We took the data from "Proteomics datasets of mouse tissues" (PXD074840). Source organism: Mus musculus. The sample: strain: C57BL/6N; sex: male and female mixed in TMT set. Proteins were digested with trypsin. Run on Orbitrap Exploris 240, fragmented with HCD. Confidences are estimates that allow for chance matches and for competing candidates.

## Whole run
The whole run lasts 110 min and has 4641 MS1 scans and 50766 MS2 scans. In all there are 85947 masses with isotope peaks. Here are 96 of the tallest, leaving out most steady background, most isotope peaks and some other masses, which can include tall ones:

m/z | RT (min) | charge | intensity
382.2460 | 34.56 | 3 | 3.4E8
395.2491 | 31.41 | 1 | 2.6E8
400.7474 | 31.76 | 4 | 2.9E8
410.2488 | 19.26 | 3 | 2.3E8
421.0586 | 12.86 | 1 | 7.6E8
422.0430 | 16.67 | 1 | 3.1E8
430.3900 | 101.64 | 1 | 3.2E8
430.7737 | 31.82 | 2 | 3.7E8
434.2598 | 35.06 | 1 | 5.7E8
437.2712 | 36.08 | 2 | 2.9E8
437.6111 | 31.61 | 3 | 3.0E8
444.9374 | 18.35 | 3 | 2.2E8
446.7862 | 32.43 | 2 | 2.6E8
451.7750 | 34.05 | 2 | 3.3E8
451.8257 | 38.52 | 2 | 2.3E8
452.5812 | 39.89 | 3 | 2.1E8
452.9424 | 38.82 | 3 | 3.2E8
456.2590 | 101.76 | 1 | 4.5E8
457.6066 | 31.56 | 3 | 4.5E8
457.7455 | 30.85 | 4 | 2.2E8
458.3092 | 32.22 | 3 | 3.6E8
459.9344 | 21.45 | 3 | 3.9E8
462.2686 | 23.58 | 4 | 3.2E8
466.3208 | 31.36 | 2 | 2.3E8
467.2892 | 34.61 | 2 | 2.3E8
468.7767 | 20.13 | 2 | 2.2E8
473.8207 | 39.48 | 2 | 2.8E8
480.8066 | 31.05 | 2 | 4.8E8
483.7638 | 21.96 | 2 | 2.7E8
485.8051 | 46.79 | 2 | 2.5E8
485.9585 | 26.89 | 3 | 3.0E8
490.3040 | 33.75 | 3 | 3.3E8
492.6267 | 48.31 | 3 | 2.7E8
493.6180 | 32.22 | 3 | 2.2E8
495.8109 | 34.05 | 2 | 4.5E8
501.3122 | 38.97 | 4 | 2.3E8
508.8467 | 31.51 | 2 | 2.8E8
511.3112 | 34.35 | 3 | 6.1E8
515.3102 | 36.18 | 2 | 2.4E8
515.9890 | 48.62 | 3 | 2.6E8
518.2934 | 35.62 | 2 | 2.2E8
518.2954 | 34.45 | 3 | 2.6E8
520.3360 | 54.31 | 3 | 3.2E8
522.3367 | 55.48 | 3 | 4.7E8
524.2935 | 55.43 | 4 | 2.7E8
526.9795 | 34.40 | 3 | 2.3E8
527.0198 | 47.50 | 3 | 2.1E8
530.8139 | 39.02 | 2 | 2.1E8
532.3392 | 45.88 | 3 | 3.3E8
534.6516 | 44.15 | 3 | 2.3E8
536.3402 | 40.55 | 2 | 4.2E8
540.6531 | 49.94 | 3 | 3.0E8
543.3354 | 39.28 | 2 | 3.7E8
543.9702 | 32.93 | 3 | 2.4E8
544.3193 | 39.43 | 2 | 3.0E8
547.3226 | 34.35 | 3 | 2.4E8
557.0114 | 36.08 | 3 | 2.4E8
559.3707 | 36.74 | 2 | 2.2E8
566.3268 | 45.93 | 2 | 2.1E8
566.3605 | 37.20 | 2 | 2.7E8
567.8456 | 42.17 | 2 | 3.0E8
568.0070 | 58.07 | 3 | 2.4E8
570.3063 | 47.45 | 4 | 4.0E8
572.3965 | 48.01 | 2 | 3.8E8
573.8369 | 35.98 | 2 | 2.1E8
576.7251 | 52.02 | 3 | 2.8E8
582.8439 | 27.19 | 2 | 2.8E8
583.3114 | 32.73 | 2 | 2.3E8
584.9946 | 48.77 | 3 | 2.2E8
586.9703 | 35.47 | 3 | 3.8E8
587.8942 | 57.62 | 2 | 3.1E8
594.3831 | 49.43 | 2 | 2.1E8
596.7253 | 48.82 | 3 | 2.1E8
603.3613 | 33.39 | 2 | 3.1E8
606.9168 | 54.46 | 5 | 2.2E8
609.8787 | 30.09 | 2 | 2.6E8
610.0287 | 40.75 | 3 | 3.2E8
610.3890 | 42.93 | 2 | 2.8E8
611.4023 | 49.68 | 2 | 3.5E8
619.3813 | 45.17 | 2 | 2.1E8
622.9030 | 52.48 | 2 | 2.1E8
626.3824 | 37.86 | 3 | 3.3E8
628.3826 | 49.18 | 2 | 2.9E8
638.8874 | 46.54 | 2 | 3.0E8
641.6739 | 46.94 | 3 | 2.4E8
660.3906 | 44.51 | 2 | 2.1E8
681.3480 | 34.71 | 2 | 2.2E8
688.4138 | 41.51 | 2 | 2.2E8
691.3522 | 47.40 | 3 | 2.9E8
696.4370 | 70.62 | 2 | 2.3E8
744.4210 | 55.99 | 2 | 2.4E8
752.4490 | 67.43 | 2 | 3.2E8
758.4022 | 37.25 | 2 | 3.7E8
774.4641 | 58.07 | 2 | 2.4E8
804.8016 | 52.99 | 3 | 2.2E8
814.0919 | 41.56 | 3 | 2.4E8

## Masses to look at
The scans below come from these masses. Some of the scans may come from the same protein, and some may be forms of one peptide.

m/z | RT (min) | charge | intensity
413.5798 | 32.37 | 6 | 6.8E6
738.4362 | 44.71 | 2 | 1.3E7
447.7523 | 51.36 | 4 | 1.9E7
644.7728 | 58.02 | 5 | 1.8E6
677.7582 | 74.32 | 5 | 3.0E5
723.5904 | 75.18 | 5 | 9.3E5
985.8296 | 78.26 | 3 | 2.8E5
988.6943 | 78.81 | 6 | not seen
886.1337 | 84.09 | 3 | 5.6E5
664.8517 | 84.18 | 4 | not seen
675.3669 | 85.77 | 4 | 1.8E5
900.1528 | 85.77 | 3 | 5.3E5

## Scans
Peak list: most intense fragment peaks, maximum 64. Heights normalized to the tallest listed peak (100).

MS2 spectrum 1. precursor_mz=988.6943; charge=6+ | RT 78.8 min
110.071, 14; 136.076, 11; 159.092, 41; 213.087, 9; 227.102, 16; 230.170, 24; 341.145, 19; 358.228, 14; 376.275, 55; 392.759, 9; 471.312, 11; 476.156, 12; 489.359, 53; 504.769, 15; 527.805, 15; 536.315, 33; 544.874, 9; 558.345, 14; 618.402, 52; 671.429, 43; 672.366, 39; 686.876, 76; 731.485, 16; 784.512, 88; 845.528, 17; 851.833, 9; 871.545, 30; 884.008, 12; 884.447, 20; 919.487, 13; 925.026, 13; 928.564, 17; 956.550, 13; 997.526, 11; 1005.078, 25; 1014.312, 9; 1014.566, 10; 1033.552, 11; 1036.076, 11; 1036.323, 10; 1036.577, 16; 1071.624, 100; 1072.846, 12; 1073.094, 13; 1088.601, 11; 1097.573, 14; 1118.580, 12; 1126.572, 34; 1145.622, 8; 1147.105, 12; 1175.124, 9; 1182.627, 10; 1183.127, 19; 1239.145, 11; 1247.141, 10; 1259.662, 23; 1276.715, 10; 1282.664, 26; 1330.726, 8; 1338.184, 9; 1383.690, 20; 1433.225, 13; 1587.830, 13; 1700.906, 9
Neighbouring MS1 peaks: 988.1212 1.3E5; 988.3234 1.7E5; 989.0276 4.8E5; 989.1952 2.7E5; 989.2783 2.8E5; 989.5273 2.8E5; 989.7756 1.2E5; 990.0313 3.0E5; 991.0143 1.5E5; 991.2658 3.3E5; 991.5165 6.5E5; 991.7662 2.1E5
Suggested sequence: [+229.1629]-QWQPDIEWAEQFSGAVMYPSK[+229.1629]ETAHWK[+229.1629]PPPWNDVDILK[+229.1629]EK[+229.1629]
P(correct): 0.90
From: NADH dehydrogenase [ubiquinone] iron-sulfur protein 2, mitochondrial (Ndufs2, Q91WD5)
Labelled peaks: H immonium = 110.071 | Y immonium = 136.076 | W immonium = 159.092 | tag ion = 230.170 | int(QPD) = 341.145 | b1 = 358.228 | y1 = 376.275 | y5++ = 544.874 | b3 = 672.366 | b5 = 884.447 | y12++ = 956.550 | b6 = 997.526 | y13++ = 1005.078 | b7 = 1126.572 | b9 = 1383.690

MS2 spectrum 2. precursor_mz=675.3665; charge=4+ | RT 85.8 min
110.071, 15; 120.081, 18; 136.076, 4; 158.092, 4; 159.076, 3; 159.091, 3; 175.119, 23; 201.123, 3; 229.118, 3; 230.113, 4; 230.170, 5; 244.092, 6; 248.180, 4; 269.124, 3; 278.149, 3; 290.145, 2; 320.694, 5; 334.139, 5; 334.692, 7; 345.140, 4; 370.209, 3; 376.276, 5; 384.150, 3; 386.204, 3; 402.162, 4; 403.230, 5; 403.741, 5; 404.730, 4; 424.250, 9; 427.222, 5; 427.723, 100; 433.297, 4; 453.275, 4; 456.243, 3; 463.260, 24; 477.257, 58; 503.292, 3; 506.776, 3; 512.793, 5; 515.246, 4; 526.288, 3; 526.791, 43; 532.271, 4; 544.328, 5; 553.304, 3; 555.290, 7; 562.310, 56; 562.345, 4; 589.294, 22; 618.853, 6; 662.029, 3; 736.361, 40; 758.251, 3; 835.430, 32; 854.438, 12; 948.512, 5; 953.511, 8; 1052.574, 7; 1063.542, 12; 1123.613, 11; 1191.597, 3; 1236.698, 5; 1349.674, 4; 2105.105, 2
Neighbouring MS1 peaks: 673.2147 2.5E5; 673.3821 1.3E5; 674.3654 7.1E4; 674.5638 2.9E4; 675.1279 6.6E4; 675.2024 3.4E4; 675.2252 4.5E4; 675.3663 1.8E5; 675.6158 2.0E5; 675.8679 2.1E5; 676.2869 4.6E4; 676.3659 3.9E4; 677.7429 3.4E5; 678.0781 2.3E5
Suggested sequence: [+229.1629]-GHMLADVVAIIGTQDIVFGEIDR
P(correct): 0.99
From: NADH dehydrogenase [ubiquinone] iron-sulfur protein 2, mitochondrial (Ndufs2, Q91WD5)
Labelled peaks: H immonium = 110.071 | F immonium = 120.081 | y1-NH3 = 158.092 | int(GT) = 159.076 | y1 = 175.119 | int(DI-CO) = 201.123 | int(DI) = 229.118 | int(TQ) = 230.113 | tag ion = 230.170 | int(QD) = 244.092 | b3++ = 278.149 | y2 = 290.145 | int(FGE) = 334.139 | b4++ = 334.692 | int(TQD) = 345.140 | b5++ = 370.209 | y3-NH3 = 386.204 | int(GTQD) = 402.162 | y3 = 403.230 | b2 = 424.250 | b6++ = 427.723 | int(QDIV) = 456.243 | b7++ = 477.257 | y4-NH3 = 515.246 | b8++ = 526.791 | y4 = 532.271 | b9-H2O++ = 553.304 | b3 = 555.290 | b9++ = 562.310 | y5 = 589.294 | b10++ = 618.853 | y6 = 736.361 | y7 = 835.430 | b6 = 854.438 | y8 = 948.512 | b7 = 953.511 | b8 = 1052.574 | y9 = 1063.542 | b9 = 1123.613 | y10 = 1191.597 | b10 = 1236.698 | y12 = 1349.674

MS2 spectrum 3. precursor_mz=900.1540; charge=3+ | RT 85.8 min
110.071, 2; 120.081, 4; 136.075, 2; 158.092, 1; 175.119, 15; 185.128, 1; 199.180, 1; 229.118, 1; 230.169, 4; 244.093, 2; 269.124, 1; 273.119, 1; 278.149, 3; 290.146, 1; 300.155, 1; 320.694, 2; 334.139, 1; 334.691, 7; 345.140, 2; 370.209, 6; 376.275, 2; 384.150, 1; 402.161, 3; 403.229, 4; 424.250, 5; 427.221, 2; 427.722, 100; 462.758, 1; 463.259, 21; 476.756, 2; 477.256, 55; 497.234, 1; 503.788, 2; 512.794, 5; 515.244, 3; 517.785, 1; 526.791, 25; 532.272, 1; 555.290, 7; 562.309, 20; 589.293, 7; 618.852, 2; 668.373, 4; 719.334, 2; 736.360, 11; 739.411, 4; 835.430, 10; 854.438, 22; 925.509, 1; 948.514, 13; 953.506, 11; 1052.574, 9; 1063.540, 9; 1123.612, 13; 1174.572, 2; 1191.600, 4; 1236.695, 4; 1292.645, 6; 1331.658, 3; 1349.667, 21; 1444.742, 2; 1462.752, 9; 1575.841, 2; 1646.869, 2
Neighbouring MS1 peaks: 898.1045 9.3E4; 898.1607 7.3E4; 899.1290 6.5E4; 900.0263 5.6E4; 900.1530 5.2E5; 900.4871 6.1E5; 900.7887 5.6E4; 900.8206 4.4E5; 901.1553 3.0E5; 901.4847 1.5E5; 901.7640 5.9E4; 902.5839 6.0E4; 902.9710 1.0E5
Same neutral mass as scan 2, at another charge and at about the same time. Shared peaks include scan 2's y4, y5, y6, y7, y8, y9, y10 and y12.
Suggested sequence: [+229.1629]-GHMLADVVAIIGTQDIVFGEIDR
P(correct): 0.99
From: NADH dehydrogenase [ubiquinone] iron-sulfur protein 2, mitochondrial (Ndufs2, Q91WD5)
Labelled peaks: H immonium = 110.071 | F immonium = 120.081 | y1-NH3 = 158.092 | y1 = 175.119 | int(LA) = 185.128 | int(DI) = 229.118 | tag ion = 230.169 | int(QD) = 244.093 | y2-NH3 = 273.119 | b3++ = 278.149 | y2 = 290.146 | int(LAD) = 300.155 | int(FGE) = 334.139 | b4++ = 334.691 | int(TQD) = 345.140 | b5++ = 370.209 | int(GTQD) = 402.161 | y3 = 403.229 | b2 = 424.250 | b6++ = 427.722 | b7++ = 477.256 | y4-NH3 = 515.244 | b8-H2O++ = 517.785 | b8++ = 526.791 | y4 = 532.272 | b3 = 555.290 | b9++ = 562.309 | y5 = 589.293 | b10++ = 618.852 | b4 = 668.373 | y6-NH3 = 719.334 | y6 = 736.360 | b5 = 739.411 | y7 = 835.430 | b6 = 854.438 | a7 = 925.509 | y8 = 948.514 | b7 = 953.506 | b8 = 1052.574 | y9 = 1063.540 | b9 = 1123.612 | y10-NH3 = 1174.572 | y10 = 1191.600 | b10 = 1236.695 | y11 = 1292.645 | y12-H2O = 1331.658 | y12 = 1349.667 | y13-H2O = 1444.742 | y13 = 1462.752 | y14 = 1575.841 | y15 = 1646.869

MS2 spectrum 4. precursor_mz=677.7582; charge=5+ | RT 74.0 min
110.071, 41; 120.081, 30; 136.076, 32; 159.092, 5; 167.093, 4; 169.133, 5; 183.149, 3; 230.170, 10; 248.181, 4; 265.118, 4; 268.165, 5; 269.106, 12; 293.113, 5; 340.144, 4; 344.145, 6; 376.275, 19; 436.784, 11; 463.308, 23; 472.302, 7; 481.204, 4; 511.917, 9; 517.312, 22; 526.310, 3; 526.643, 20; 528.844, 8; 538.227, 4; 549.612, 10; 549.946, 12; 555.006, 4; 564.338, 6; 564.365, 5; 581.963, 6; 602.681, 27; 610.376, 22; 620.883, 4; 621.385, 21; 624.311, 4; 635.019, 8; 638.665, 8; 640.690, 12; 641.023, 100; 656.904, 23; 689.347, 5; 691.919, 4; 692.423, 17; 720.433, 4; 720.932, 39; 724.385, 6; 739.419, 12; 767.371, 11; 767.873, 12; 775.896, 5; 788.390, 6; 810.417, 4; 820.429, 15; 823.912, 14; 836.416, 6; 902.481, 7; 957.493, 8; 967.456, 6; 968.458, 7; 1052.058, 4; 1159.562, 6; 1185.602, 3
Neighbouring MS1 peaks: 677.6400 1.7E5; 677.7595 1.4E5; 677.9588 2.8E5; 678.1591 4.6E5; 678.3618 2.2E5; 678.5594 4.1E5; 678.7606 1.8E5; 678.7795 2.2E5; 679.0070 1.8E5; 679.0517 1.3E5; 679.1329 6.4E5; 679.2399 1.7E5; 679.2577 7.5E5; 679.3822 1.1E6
Suggested sequence: MHAAYIRPGGVHQDLPLGLLDDIYEFSK[+229.1629]
P(correct): 0.90
From: NADH dehydrogenase [ubiquinone] iron-sulfur protein 2, mitochondrial (Ndufs2, Q91WD5)
Labelled peaks: H immonium = 110.071 | F immonium = 120.081 | Y immonium = 136.076 | tag ion = 230.170 | int(PLG) = 268.165 | b2 = 269.106 | b3 = 340.144 | int(LDD) = 344.145 | y1 = 376.275 | y2 = 463.308 | b14+++ = 511.917 | b15+++ = 549.612 | b15+++ 13C = 549.946 | b16+++ = 581.963 | y3 = 610.376 | b18+++ = 638.665 | y4 = 739.419 | b14++ = 767.371 | b14++ 13C = 767.873 | b15++ = 823.912 | y5 = 902.481 | b18++ = 957.493 | b22++ = 1185.602

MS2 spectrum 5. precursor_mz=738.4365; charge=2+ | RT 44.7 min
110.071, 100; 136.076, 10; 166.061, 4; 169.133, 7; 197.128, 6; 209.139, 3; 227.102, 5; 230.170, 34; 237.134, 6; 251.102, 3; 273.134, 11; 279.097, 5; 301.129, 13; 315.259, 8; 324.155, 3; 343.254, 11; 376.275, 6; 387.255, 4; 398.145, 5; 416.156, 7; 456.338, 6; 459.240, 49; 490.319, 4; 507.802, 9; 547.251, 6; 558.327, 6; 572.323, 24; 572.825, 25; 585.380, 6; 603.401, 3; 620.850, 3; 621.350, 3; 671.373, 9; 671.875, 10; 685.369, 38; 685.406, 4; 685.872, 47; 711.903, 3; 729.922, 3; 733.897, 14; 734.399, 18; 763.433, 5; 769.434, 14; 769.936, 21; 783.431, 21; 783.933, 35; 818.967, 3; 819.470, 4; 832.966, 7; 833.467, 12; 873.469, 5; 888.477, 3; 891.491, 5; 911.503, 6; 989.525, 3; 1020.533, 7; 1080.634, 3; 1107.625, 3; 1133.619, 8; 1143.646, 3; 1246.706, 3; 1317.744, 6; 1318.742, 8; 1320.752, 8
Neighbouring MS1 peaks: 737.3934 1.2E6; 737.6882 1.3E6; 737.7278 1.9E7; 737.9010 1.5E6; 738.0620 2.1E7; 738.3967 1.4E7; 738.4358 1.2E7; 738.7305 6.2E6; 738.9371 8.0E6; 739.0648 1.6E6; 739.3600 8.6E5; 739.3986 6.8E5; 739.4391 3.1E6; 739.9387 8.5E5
Suggested sequence: [+229.1629]-IIEQC[+57.0215]LNK[+229.1629]
P(correct): 0.90
From: NADH dehydrogenase [ubiquinone] iron-sulfur protein 2, mitochondrial (Ndufs2, Q91WD5)
Labelled peaks: tag ion = 230.170 | a1 = 315.259 | b1 = 343.254 | y1 = 376.275 | b2 = 456.338 | y2 = 490.319 | b3 = 585.380 | y3 = 603.401 | prec-NH3++ = 729.922 | y4 = 763.433 | b5 = 873.469 | y5 = 891.491 | y6 = 1020.533 | y7 = 1133.619

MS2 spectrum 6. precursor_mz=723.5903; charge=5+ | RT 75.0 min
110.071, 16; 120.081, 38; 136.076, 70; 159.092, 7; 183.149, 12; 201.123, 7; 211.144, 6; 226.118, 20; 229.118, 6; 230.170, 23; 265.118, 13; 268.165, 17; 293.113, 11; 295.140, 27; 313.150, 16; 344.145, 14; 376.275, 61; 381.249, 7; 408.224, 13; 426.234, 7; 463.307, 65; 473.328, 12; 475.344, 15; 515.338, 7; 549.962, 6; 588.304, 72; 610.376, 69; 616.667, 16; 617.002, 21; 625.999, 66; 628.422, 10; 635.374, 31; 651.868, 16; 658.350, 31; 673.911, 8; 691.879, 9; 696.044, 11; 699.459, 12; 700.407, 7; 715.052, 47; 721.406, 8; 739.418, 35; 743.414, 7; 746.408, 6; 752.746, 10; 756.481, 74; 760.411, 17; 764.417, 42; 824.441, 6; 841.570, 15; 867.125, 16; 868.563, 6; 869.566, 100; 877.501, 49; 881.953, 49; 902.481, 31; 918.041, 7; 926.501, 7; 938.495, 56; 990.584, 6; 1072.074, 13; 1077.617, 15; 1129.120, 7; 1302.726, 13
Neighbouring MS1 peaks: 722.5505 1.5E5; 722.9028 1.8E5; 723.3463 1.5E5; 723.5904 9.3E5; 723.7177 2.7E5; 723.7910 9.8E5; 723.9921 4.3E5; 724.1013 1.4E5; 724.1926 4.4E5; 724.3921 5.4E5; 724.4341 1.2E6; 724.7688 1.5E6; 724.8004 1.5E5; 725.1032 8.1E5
Compared with scan 4, the neutral mass is about 229.16 Da heavier. Shared peaks include scan 4's y1, y2, y3, y4 and y5. Moved by the same mass, divided by the ion's charge: that scan's b14++ to 881.953, b14+++ to 588.304, b15++ to 938.495, b15+++ to 625.999, b16+++ to 658.350.
Suggested sequence: [+229.1629]-MHAAYIRPGGVHQDLPLGLLDDIYEFSK[+229.1629]
P(correct): 0.99
From: NADH dehydrogenase [ubiquinone] iron-sulfur protein 2, mitochondrial (Ndufs2, Q91WD5)
Labelled peaks: H immonium = 110.071 | F immonium = 120.081 | Y immonium = 136.076 | int(LP-CO) = 183.149 | int(DL-CO) = 201.123 | int(LP) = 211.144 | int(DL) = 229.118 | tag ion = 230.170 | int(YE-CO) = 265.118 | int(PLG) = 268.165 | int(YE) = 293.113 | int(LDD) = 344.145 | y1 = 376.275 | int(LPLG) = 381.249 | y2 = 463.307 | b13+++ = 549.962 | b14+++ = 588.304 | y3 = 610.376 | b15+++ = 625.999 | b16+++ = 658.350 | b11++ = 691.879 | b17+++ = 696.044 | b18+++ = 715.052 | y4-H2O = 721.406 | y4 = 739.418 | b19+++ = 752.746 | b12++ = 760.411 | b13++ = 824.441 | b22+++ = 867.125 | b14++ = 881.953 | y5 = 902.481 | b15++ = 938.495 | b18++ = 1072.074
Likely co-fragmented peptide: [+229.1629]-AITIAGIPQSIIEC[+57.0215]VK[+229.1629], charge 3, m/z 724.43; its peaks: y2 = 475.344 | b3 = 515.338 | b4 = 628.422 | y3 = 635.374 | b5 = 699.459 | b6 = 756.481 | y4 = 764.417 | b7 = 869.566 | y5 = 877.501 | y6 = 990.584 | y7 = 1077.617 | y9 = 1302.726

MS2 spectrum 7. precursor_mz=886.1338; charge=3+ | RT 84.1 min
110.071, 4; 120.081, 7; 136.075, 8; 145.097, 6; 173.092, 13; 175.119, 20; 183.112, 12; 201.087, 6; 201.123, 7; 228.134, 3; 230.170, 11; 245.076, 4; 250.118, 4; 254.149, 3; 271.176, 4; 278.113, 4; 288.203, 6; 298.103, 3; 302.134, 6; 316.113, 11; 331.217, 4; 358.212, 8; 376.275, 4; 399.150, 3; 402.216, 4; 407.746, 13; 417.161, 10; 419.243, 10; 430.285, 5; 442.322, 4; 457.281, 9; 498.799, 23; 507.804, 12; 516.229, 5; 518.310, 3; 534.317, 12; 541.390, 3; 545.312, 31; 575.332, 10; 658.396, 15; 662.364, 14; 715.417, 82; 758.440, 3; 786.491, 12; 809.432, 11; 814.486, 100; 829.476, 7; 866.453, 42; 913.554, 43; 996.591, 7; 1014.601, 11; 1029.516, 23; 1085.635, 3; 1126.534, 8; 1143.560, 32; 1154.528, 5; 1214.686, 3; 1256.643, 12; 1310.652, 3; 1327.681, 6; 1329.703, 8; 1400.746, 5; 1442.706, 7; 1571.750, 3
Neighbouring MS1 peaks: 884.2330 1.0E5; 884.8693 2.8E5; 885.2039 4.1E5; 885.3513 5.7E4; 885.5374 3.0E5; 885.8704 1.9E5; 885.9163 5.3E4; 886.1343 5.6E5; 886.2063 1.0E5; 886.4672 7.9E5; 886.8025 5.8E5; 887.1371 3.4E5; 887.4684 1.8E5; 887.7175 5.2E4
Suggested sequence: [+229.1629]-TVDIGVVTAEDALNYGFSGVMLR
P(correct): 0.99
From: NADH dehydrogenase [ubiquinone] iron-sulfur protein 2, mitochondrial (Ndufs2, Q91WD5)
Labelled peaks: F immonium = 120.081 | Y immonium = 136.075 | int(TA-CO) = 145.097 | int(TA) = 173.092 | y1 = 175.119 | int(VT-H2O) = 183.112 | int(AE) = 201.087 | int(VT) = 201.123 | int(LN) = 228.134 | tag ion = 230.170 | int(ED) = 245.076 | int(NY-CO) = 250.118 | y2-NH3 = 271.176 | int(NY) = 278.113 | y2 = 288.203 | int(AED-H2O) = 298.103 | int(TAE) = 302.134 | int(AED) = 316.113 | b1 = 331.217 | y3-NH3 = 402.216 | int(TAED) = 417.161 | y3 = 419.243 | b2 = 430.285 | y4 = 518.310 | b3 = 545.312 | y5 = 575.332 | b4 = 658.396 | y6 = 662.364 | b5 = 715.417 | a6 = 786.491 | y7 = 809.432 | b6 = 814.486 | y8 = 866.453 | b7 = 913.554 | b8-H2O = 996.591 | b8 = 1014.601 | y9 = 1029.516 | b9 = 1085.635 | y10-NH3 = 1126.534 | y10 = 1143.560 | b10 = 1214.686 | y11 = 1256.643 | y12-NH3 = 1310.652 | y12 = 1327.681 | b11 = 1329.703 | b12 = 1400.746 | y13 = 1442.706 | y14 = 1571.750

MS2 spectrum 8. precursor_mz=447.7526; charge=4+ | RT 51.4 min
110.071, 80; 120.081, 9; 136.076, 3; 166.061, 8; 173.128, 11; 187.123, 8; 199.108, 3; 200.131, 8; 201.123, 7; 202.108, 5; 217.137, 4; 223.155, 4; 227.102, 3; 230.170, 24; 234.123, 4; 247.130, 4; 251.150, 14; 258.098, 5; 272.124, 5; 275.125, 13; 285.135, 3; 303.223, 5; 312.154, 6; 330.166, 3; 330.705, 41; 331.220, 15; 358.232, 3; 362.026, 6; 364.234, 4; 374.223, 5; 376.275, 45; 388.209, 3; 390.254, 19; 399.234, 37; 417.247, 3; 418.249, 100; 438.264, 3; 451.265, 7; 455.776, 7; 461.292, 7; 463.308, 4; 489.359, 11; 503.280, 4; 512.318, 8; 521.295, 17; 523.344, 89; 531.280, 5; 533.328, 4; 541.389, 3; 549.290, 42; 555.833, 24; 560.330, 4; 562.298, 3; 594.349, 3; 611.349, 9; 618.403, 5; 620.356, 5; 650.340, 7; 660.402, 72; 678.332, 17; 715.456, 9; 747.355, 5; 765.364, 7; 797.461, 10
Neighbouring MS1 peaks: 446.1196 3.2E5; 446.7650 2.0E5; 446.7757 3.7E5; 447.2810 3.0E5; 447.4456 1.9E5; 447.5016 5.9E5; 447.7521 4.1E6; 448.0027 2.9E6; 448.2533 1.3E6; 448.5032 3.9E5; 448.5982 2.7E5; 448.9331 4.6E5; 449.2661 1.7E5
Suggested sequence: [+229.1629]-TSMESLIHHFK[+229.1629]
P(correct): 0.99
From: NADH dehydrogenase [ubiquinone] iron-sulfur protein 2, mitochondrial (Ndufs2, Q91WD5)
Labelled peaks: H immonium = 110.071 | F immonium = 120.081 | int(SL-CO) = 173.128 | int(SL) = 201.123 | int(IH-CO) = 223.155 | tag ion = 230.170 | int(HH-CO) = 247.130 | int(IH) = 251.150 | int(HH) = 275.125 | int(HF) = 285.135 | a1 = 303.223 | int(ESL-H2O) = 312.154 | int(ESL) = 330.166 | y3++ = 330.705 | b1 = 331.220 | int(LIH) = 364.234 | y1 = 376.275 | int(IHH) = 388.209 | a2 = 390.254 | y4++ = 399.234 | b2 = 418.249 | int(SLIH) = 451.265 | y5++ = 455.776 | y6++ = 512.318 | a3 = 521.295 | y2 = 523.344 | b3-H2O = 531.280 | b3 = 549.290 | y7++ = 555.833 | y8-H2O++ = 611.349 | y8++ = 620.356 | a4 = 650.340 | y3 = 660.402 | b4 = 678.332 | b5-H2O = 747.355 | b5 = 765.364 | y4 = 797.461

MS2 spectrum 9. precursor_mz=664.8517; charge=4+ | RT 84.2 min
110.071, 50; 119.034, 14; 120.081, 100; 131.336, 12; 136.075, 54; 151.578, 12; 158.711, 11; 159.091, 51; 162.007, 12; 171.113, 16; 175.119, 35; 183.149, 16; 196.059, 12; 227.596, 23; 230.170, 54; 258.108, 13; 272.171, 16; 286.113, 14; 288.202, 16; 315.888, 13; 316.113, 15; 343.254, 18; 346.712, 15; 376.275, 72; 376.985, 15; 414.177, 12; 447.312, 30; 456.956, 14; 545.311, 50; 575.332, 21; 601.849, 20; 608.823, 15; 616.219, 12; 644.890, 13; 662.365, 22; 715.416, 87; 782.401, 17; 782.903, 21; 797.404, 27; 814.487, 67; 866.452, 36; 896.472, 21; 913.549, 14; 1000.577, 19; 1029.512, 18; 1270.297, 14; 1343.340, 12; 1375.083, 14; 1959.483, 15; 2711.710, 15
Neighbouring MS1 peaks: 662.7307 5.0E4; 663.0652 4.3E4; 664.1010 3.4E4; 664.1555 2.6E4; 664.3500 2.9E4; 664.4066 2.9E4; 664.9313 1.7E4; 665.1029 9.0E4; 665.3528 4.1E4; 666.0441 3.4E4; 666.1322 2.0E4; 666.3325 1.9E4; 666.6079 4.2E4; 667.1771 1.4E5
The same neutral mass as scan 7, at another charge and at about the same time. The peaks in common include scan 7's b6, b7, y1, y2, y5, y6, y8 and y9.
Suggested sequence: [+229.1629]-TVDIGVVTAEDALNYGFSGVMLR
P(correct): 0.90
From: NADH dehydrogenase [ubiquinone] iron-sulfur protein 2, mitochondrial (Ndufs2, Q91WD5)
Labelled peaks: F immonium = 120.081 | Y immonium = 136.075 | int(IG) = 171.113 | y1 = 175.119 | tag ion = 230.170 | y2 = 288.202 | int(AED) = 316.113 | b3 = 545.311 | y5 = 575.332 | y6 = 662.365 | b5 = 715.416 | b6 = 814.487 | y8 = 866.452 | b7 = 913.549 | y9 = 1029.512

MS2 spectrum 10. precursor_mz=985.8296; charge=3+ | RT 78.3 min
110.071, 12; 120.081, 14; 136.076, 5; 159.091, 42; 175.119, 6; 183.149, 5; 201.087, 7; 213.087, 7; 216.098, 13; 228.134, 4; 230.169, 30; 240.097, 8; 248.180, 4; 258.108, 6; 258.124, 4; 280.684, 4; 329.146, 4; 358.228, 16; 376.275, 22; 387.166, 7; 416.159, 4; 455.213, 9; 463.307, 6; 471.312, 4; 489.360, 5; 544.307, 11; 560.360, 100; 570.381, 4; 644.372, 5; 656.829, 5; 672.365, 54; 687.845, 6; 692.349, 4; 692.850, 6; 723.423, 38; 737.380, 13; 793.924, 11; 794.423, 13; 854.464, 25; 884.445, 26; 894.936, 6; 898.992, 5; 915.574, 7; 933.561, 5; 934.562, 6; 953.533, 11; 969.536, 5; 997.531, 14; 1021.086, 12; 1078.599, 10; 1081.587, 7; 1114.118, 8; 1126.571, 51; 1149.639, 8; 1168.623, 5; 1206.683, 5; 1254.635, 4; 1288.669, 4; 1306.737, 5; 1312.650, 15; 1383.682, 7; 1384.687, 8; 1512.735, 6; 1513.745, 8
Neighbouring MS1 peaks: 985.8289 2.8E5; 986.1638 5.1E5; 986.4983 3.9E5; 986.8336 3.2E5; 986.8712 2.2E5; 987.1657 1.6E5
Compared with scan 1, the neutral mass is about 2971.66 Da lighter. The peaks in common include scan 1's b1, b3, b5, b6, b7, b9 and y1.
Suggested sequence: [+229.1629]-QWQPDIEWAEQFSGAVMYPSK[+229.1629]
P(correct): 0.99
From: NADH dehydrogenase [ubiquinone] iron-sulfur protein 2, mitochondrial (Ndufs2, Q91WD5)
Labelled peaks: F immonium = 120.081 | Y immonium = 136.076 | W immonium = 159.091 | int(AE) = 201.087 | int(PD) = 213.087 | int(SGA) = 216.098 | int(GAV) = 228.134 | tag ion = 230.169 | int(EQ-H2O) = 240.097 | int(EQ) = 258.108 | int(WA) = 258.124 | y3++ = 280.684 | int(AEQ) = 329.146 | b1 = 358.228 | y1 = 376.275 | int(EWA) = 387.166 | int(PDIE) = 455.213 | y2 = 463.307 | b2 = 544.307 | y3 = 560.360 | a3 = 644.372 | b3 = 672.365 | y4 = 723.423 | y5 = 854.464 | b5 = 884.445 | y6 = 953.533 | a6 = 969.536 | b6 = 997.531 | y8 = 1081.587 | b7 = 1126.571 | y9 = 1168.623 | b8 = 1312.650 | b9 = 1383.682 | b9 13C = 1384.687 | b10 = 1512.735 | b10 13C = 1513.745

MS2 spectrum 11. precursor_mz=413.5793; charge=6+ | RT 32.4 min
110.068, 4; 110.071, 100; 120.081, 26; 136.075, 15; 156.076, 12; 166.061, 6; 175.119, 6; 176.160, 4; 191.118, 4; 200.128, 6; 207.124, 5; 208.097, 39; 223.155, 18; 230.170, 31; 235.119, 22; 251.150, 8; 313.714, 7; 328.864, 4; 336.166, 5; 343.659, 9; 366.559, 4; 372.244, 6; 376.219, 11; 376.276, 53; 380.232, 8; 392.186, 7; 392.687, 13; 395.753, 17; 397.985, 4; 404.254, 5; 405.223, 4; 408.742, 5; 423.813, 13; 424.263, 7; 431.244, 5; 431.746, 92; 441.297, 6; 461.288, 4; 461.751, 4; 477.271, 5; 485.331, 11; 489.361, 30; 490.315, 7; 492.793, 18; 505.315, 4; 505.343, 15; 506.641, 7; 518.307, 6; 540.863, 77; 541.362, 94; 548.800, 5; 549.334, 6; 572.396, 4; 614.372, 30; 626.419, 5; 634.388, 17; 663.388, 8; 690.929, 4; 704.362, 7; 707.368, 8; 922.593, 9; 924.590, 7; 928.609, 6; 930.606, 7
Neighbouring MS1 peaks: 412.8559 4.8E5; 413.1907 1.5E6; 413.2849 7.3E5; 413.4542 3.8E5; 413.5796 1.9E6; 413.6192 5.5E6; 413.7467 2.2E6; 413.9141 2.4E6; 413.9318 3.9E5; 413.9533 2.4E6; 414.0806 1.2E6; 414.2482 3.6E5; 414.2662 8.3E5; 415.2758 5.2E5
Suggested sequence: [+229.1629]-K[+229.1629]C[+57.0215]DPHIGLLHR[+28.0313]GTEK[+229.1629]
P(correct): 0.90
From: NADH dehydrogenase [ubiquinone] iron-sulfur protein 2, mitochondrial (Ndufs2, Q91WD5)
Labelled peaks: H immonium = 110.071 | tag ion = 230.170 | y6+++ = 328.864 | y7+++ = 366.559 | y1 = 376.276 | y8+++ = 404.254 | int(PHIG) = 405.223 | y5++ = 424.263 | b3++ = 431.746 | y6++ = 492.793 | y2 = 505.315 | y11+++ = 506.641 | int(PHIGL) = 518.307 | b5++ = 548.800 | y7++ = 549.334 | y9++ = 634.388 | y4 = 663.388 | y10++ = 690.929

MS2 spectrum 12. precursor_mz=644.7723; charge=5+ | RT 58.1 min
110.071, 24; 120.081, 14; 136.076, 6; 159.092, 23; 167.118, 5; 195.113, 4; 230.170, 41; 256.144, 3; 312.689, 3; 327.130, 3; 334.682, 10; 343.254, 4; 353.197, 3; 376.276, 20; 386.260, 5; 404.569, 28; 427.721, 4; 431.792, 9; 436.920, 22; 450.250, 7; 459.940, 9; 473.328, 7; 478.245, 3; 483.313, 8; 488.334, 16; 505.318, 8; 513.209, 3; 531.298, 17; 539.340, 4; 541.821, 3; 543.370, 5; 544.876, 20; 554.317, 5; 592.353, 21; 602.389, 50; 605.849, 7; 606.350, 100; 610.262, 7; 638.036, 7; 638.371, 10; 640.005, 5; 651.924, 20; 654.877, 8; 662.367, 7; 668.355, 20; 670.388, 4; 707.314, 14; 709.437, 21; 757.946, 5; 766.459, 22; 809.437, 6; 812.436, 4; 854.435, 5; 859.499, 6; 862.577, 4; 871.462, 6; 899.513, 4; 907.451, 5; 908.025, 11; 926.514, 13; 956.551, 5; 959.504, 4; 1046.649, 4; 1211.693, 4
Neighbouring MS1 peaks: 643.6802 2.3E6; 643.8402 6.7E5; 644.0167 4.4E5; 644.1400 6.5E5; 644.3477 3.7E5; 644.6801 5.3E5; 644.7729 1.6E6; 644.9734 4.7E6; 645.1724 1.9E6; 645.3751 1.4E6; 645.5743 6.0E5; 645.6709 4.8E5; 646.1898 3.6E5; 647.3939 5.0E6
Against scan 1, the neutral mass is about 2707.30 Da lighter. Shared peaks include scan 1's y1, y5++ and y12++.
Suggested sequence: [+229.1629]-ETAHWK[+229.1629]PPPWNDVDILK[+229.1629]EK[+229.1629]
P(correct): 0.99
From: NADH dehydrogenase [ubiquinone] iron-sulfur protein 2, mitochondrial (Ndufs2, Q91WD5)
Labelled peaks: H immonium = 110.071 | W immonium = 159.092 | int(PP-CO) = 167.118 | int(PP) = 195.113 | tag ion = 230.170 | b4++ = 334.682 | y1 = 376.276 | b6+++ = 404.569 | b5++ = 427.721 | y3++ = 431.792 | b7+++ = 436.920 | int(PPPW) = 478.245 | y4++ = 488.334 | y2 = 505.318 | int(PWND) = 513.209 | b3 = 531.298 | y5++ = 544.876 | y6++ = 602.389 | b6++ = 606.350 | int(PPWND) = 610.262 | y12+++ = 638.036 | y12+++ 13C = 638.371 | b12+++ = 640.005 | y7++ = 651.924 | b7++ = 654.877 | b4 = 668.355 | y13+++ = 670.388 | int(PPPWND) = 707.314 | y8++ = 709.437 | y9-NH3++ = 757.946 | y9++ = 766.459 | b5 = 854.435 | y10++ = 859.499 | y3 = 862.577 | y11-NH3++ = 899.513 | y11++ = 908.025 | y12++ = 956.551 | b12++ = 959.504 | b6 = 1211.693

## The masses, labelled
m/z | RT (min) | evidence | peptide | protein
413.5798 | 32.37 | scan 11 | [+229.1629]-K[+229.1629]C[+57.0215]DPHIGLLHR[+28.0313]GTEK[+229.1629] | Ndufs2
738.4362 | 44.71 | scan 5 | [+229.1629]-IIEQC[+57.0215]LNK[+229.1629] | Ndufs2
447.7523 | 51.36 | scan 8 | [+229.1629]-TSMESLIHHFK[+229.1629] | Ndufs2
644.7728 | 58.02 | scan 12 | [+229.1629]-ETAHWK[+229.1629]PPPWNDVDILK[+229.1629]EK[+229.1629] | Ndufs2
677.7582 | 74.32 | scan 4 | MHAAYIRPGGVHQDLPLGLLDDIYEFSK[+229.1629] | Ndufs2
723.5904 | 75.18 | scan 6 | [+229.1629]-MHAAYIRPGGVHQDLPLGLLDDIYEFSK[+229.1629] | Ndufs2
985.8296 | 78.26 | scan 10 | [+229.1629]-QWQPDIEWAEQFSGAVMYPSK[+229.1629] | Ndufs2
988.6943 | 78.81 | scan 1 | [+229.1629]-QWQPDIEWAEQFSGAVMYPSK[+229.1629]ETAHWK[+229.1629]PPPWNDVDILK[+229.1629]EK[+229.1629] | Ndufs2
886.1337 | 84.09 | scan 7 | [+229.1629]-TVDIGVVTAEDALNYGFSGVMLR | Ndufs2
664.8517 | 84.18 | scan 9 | [+229.1629]-TVDIGVVTAEDALNYGFSGVMLR | Ndufs2
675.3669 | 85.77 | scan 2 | [+229.1629]-GHMLADVVAIIGTQDIVFGEIDR | Ndufs2
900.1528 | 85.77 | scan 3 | [+229.1629]-GHMLADVVAIIGTQDIVFGEIDR | Ndufs2

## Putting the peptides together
- Scans 1, 2, 3, 4, 5, 6, 7, 8, 9, 10, 11 and 12: 9 peptides of NADH dehydrogenase [ubiquinone] iron-sulfur protein 2, mitochondrial (Ndufs2, Q91WD5). These scans cover residues 36-75, 108-122, 222-249, 272-294, 343-350, 373-383 and 441-463 of its 463 residues.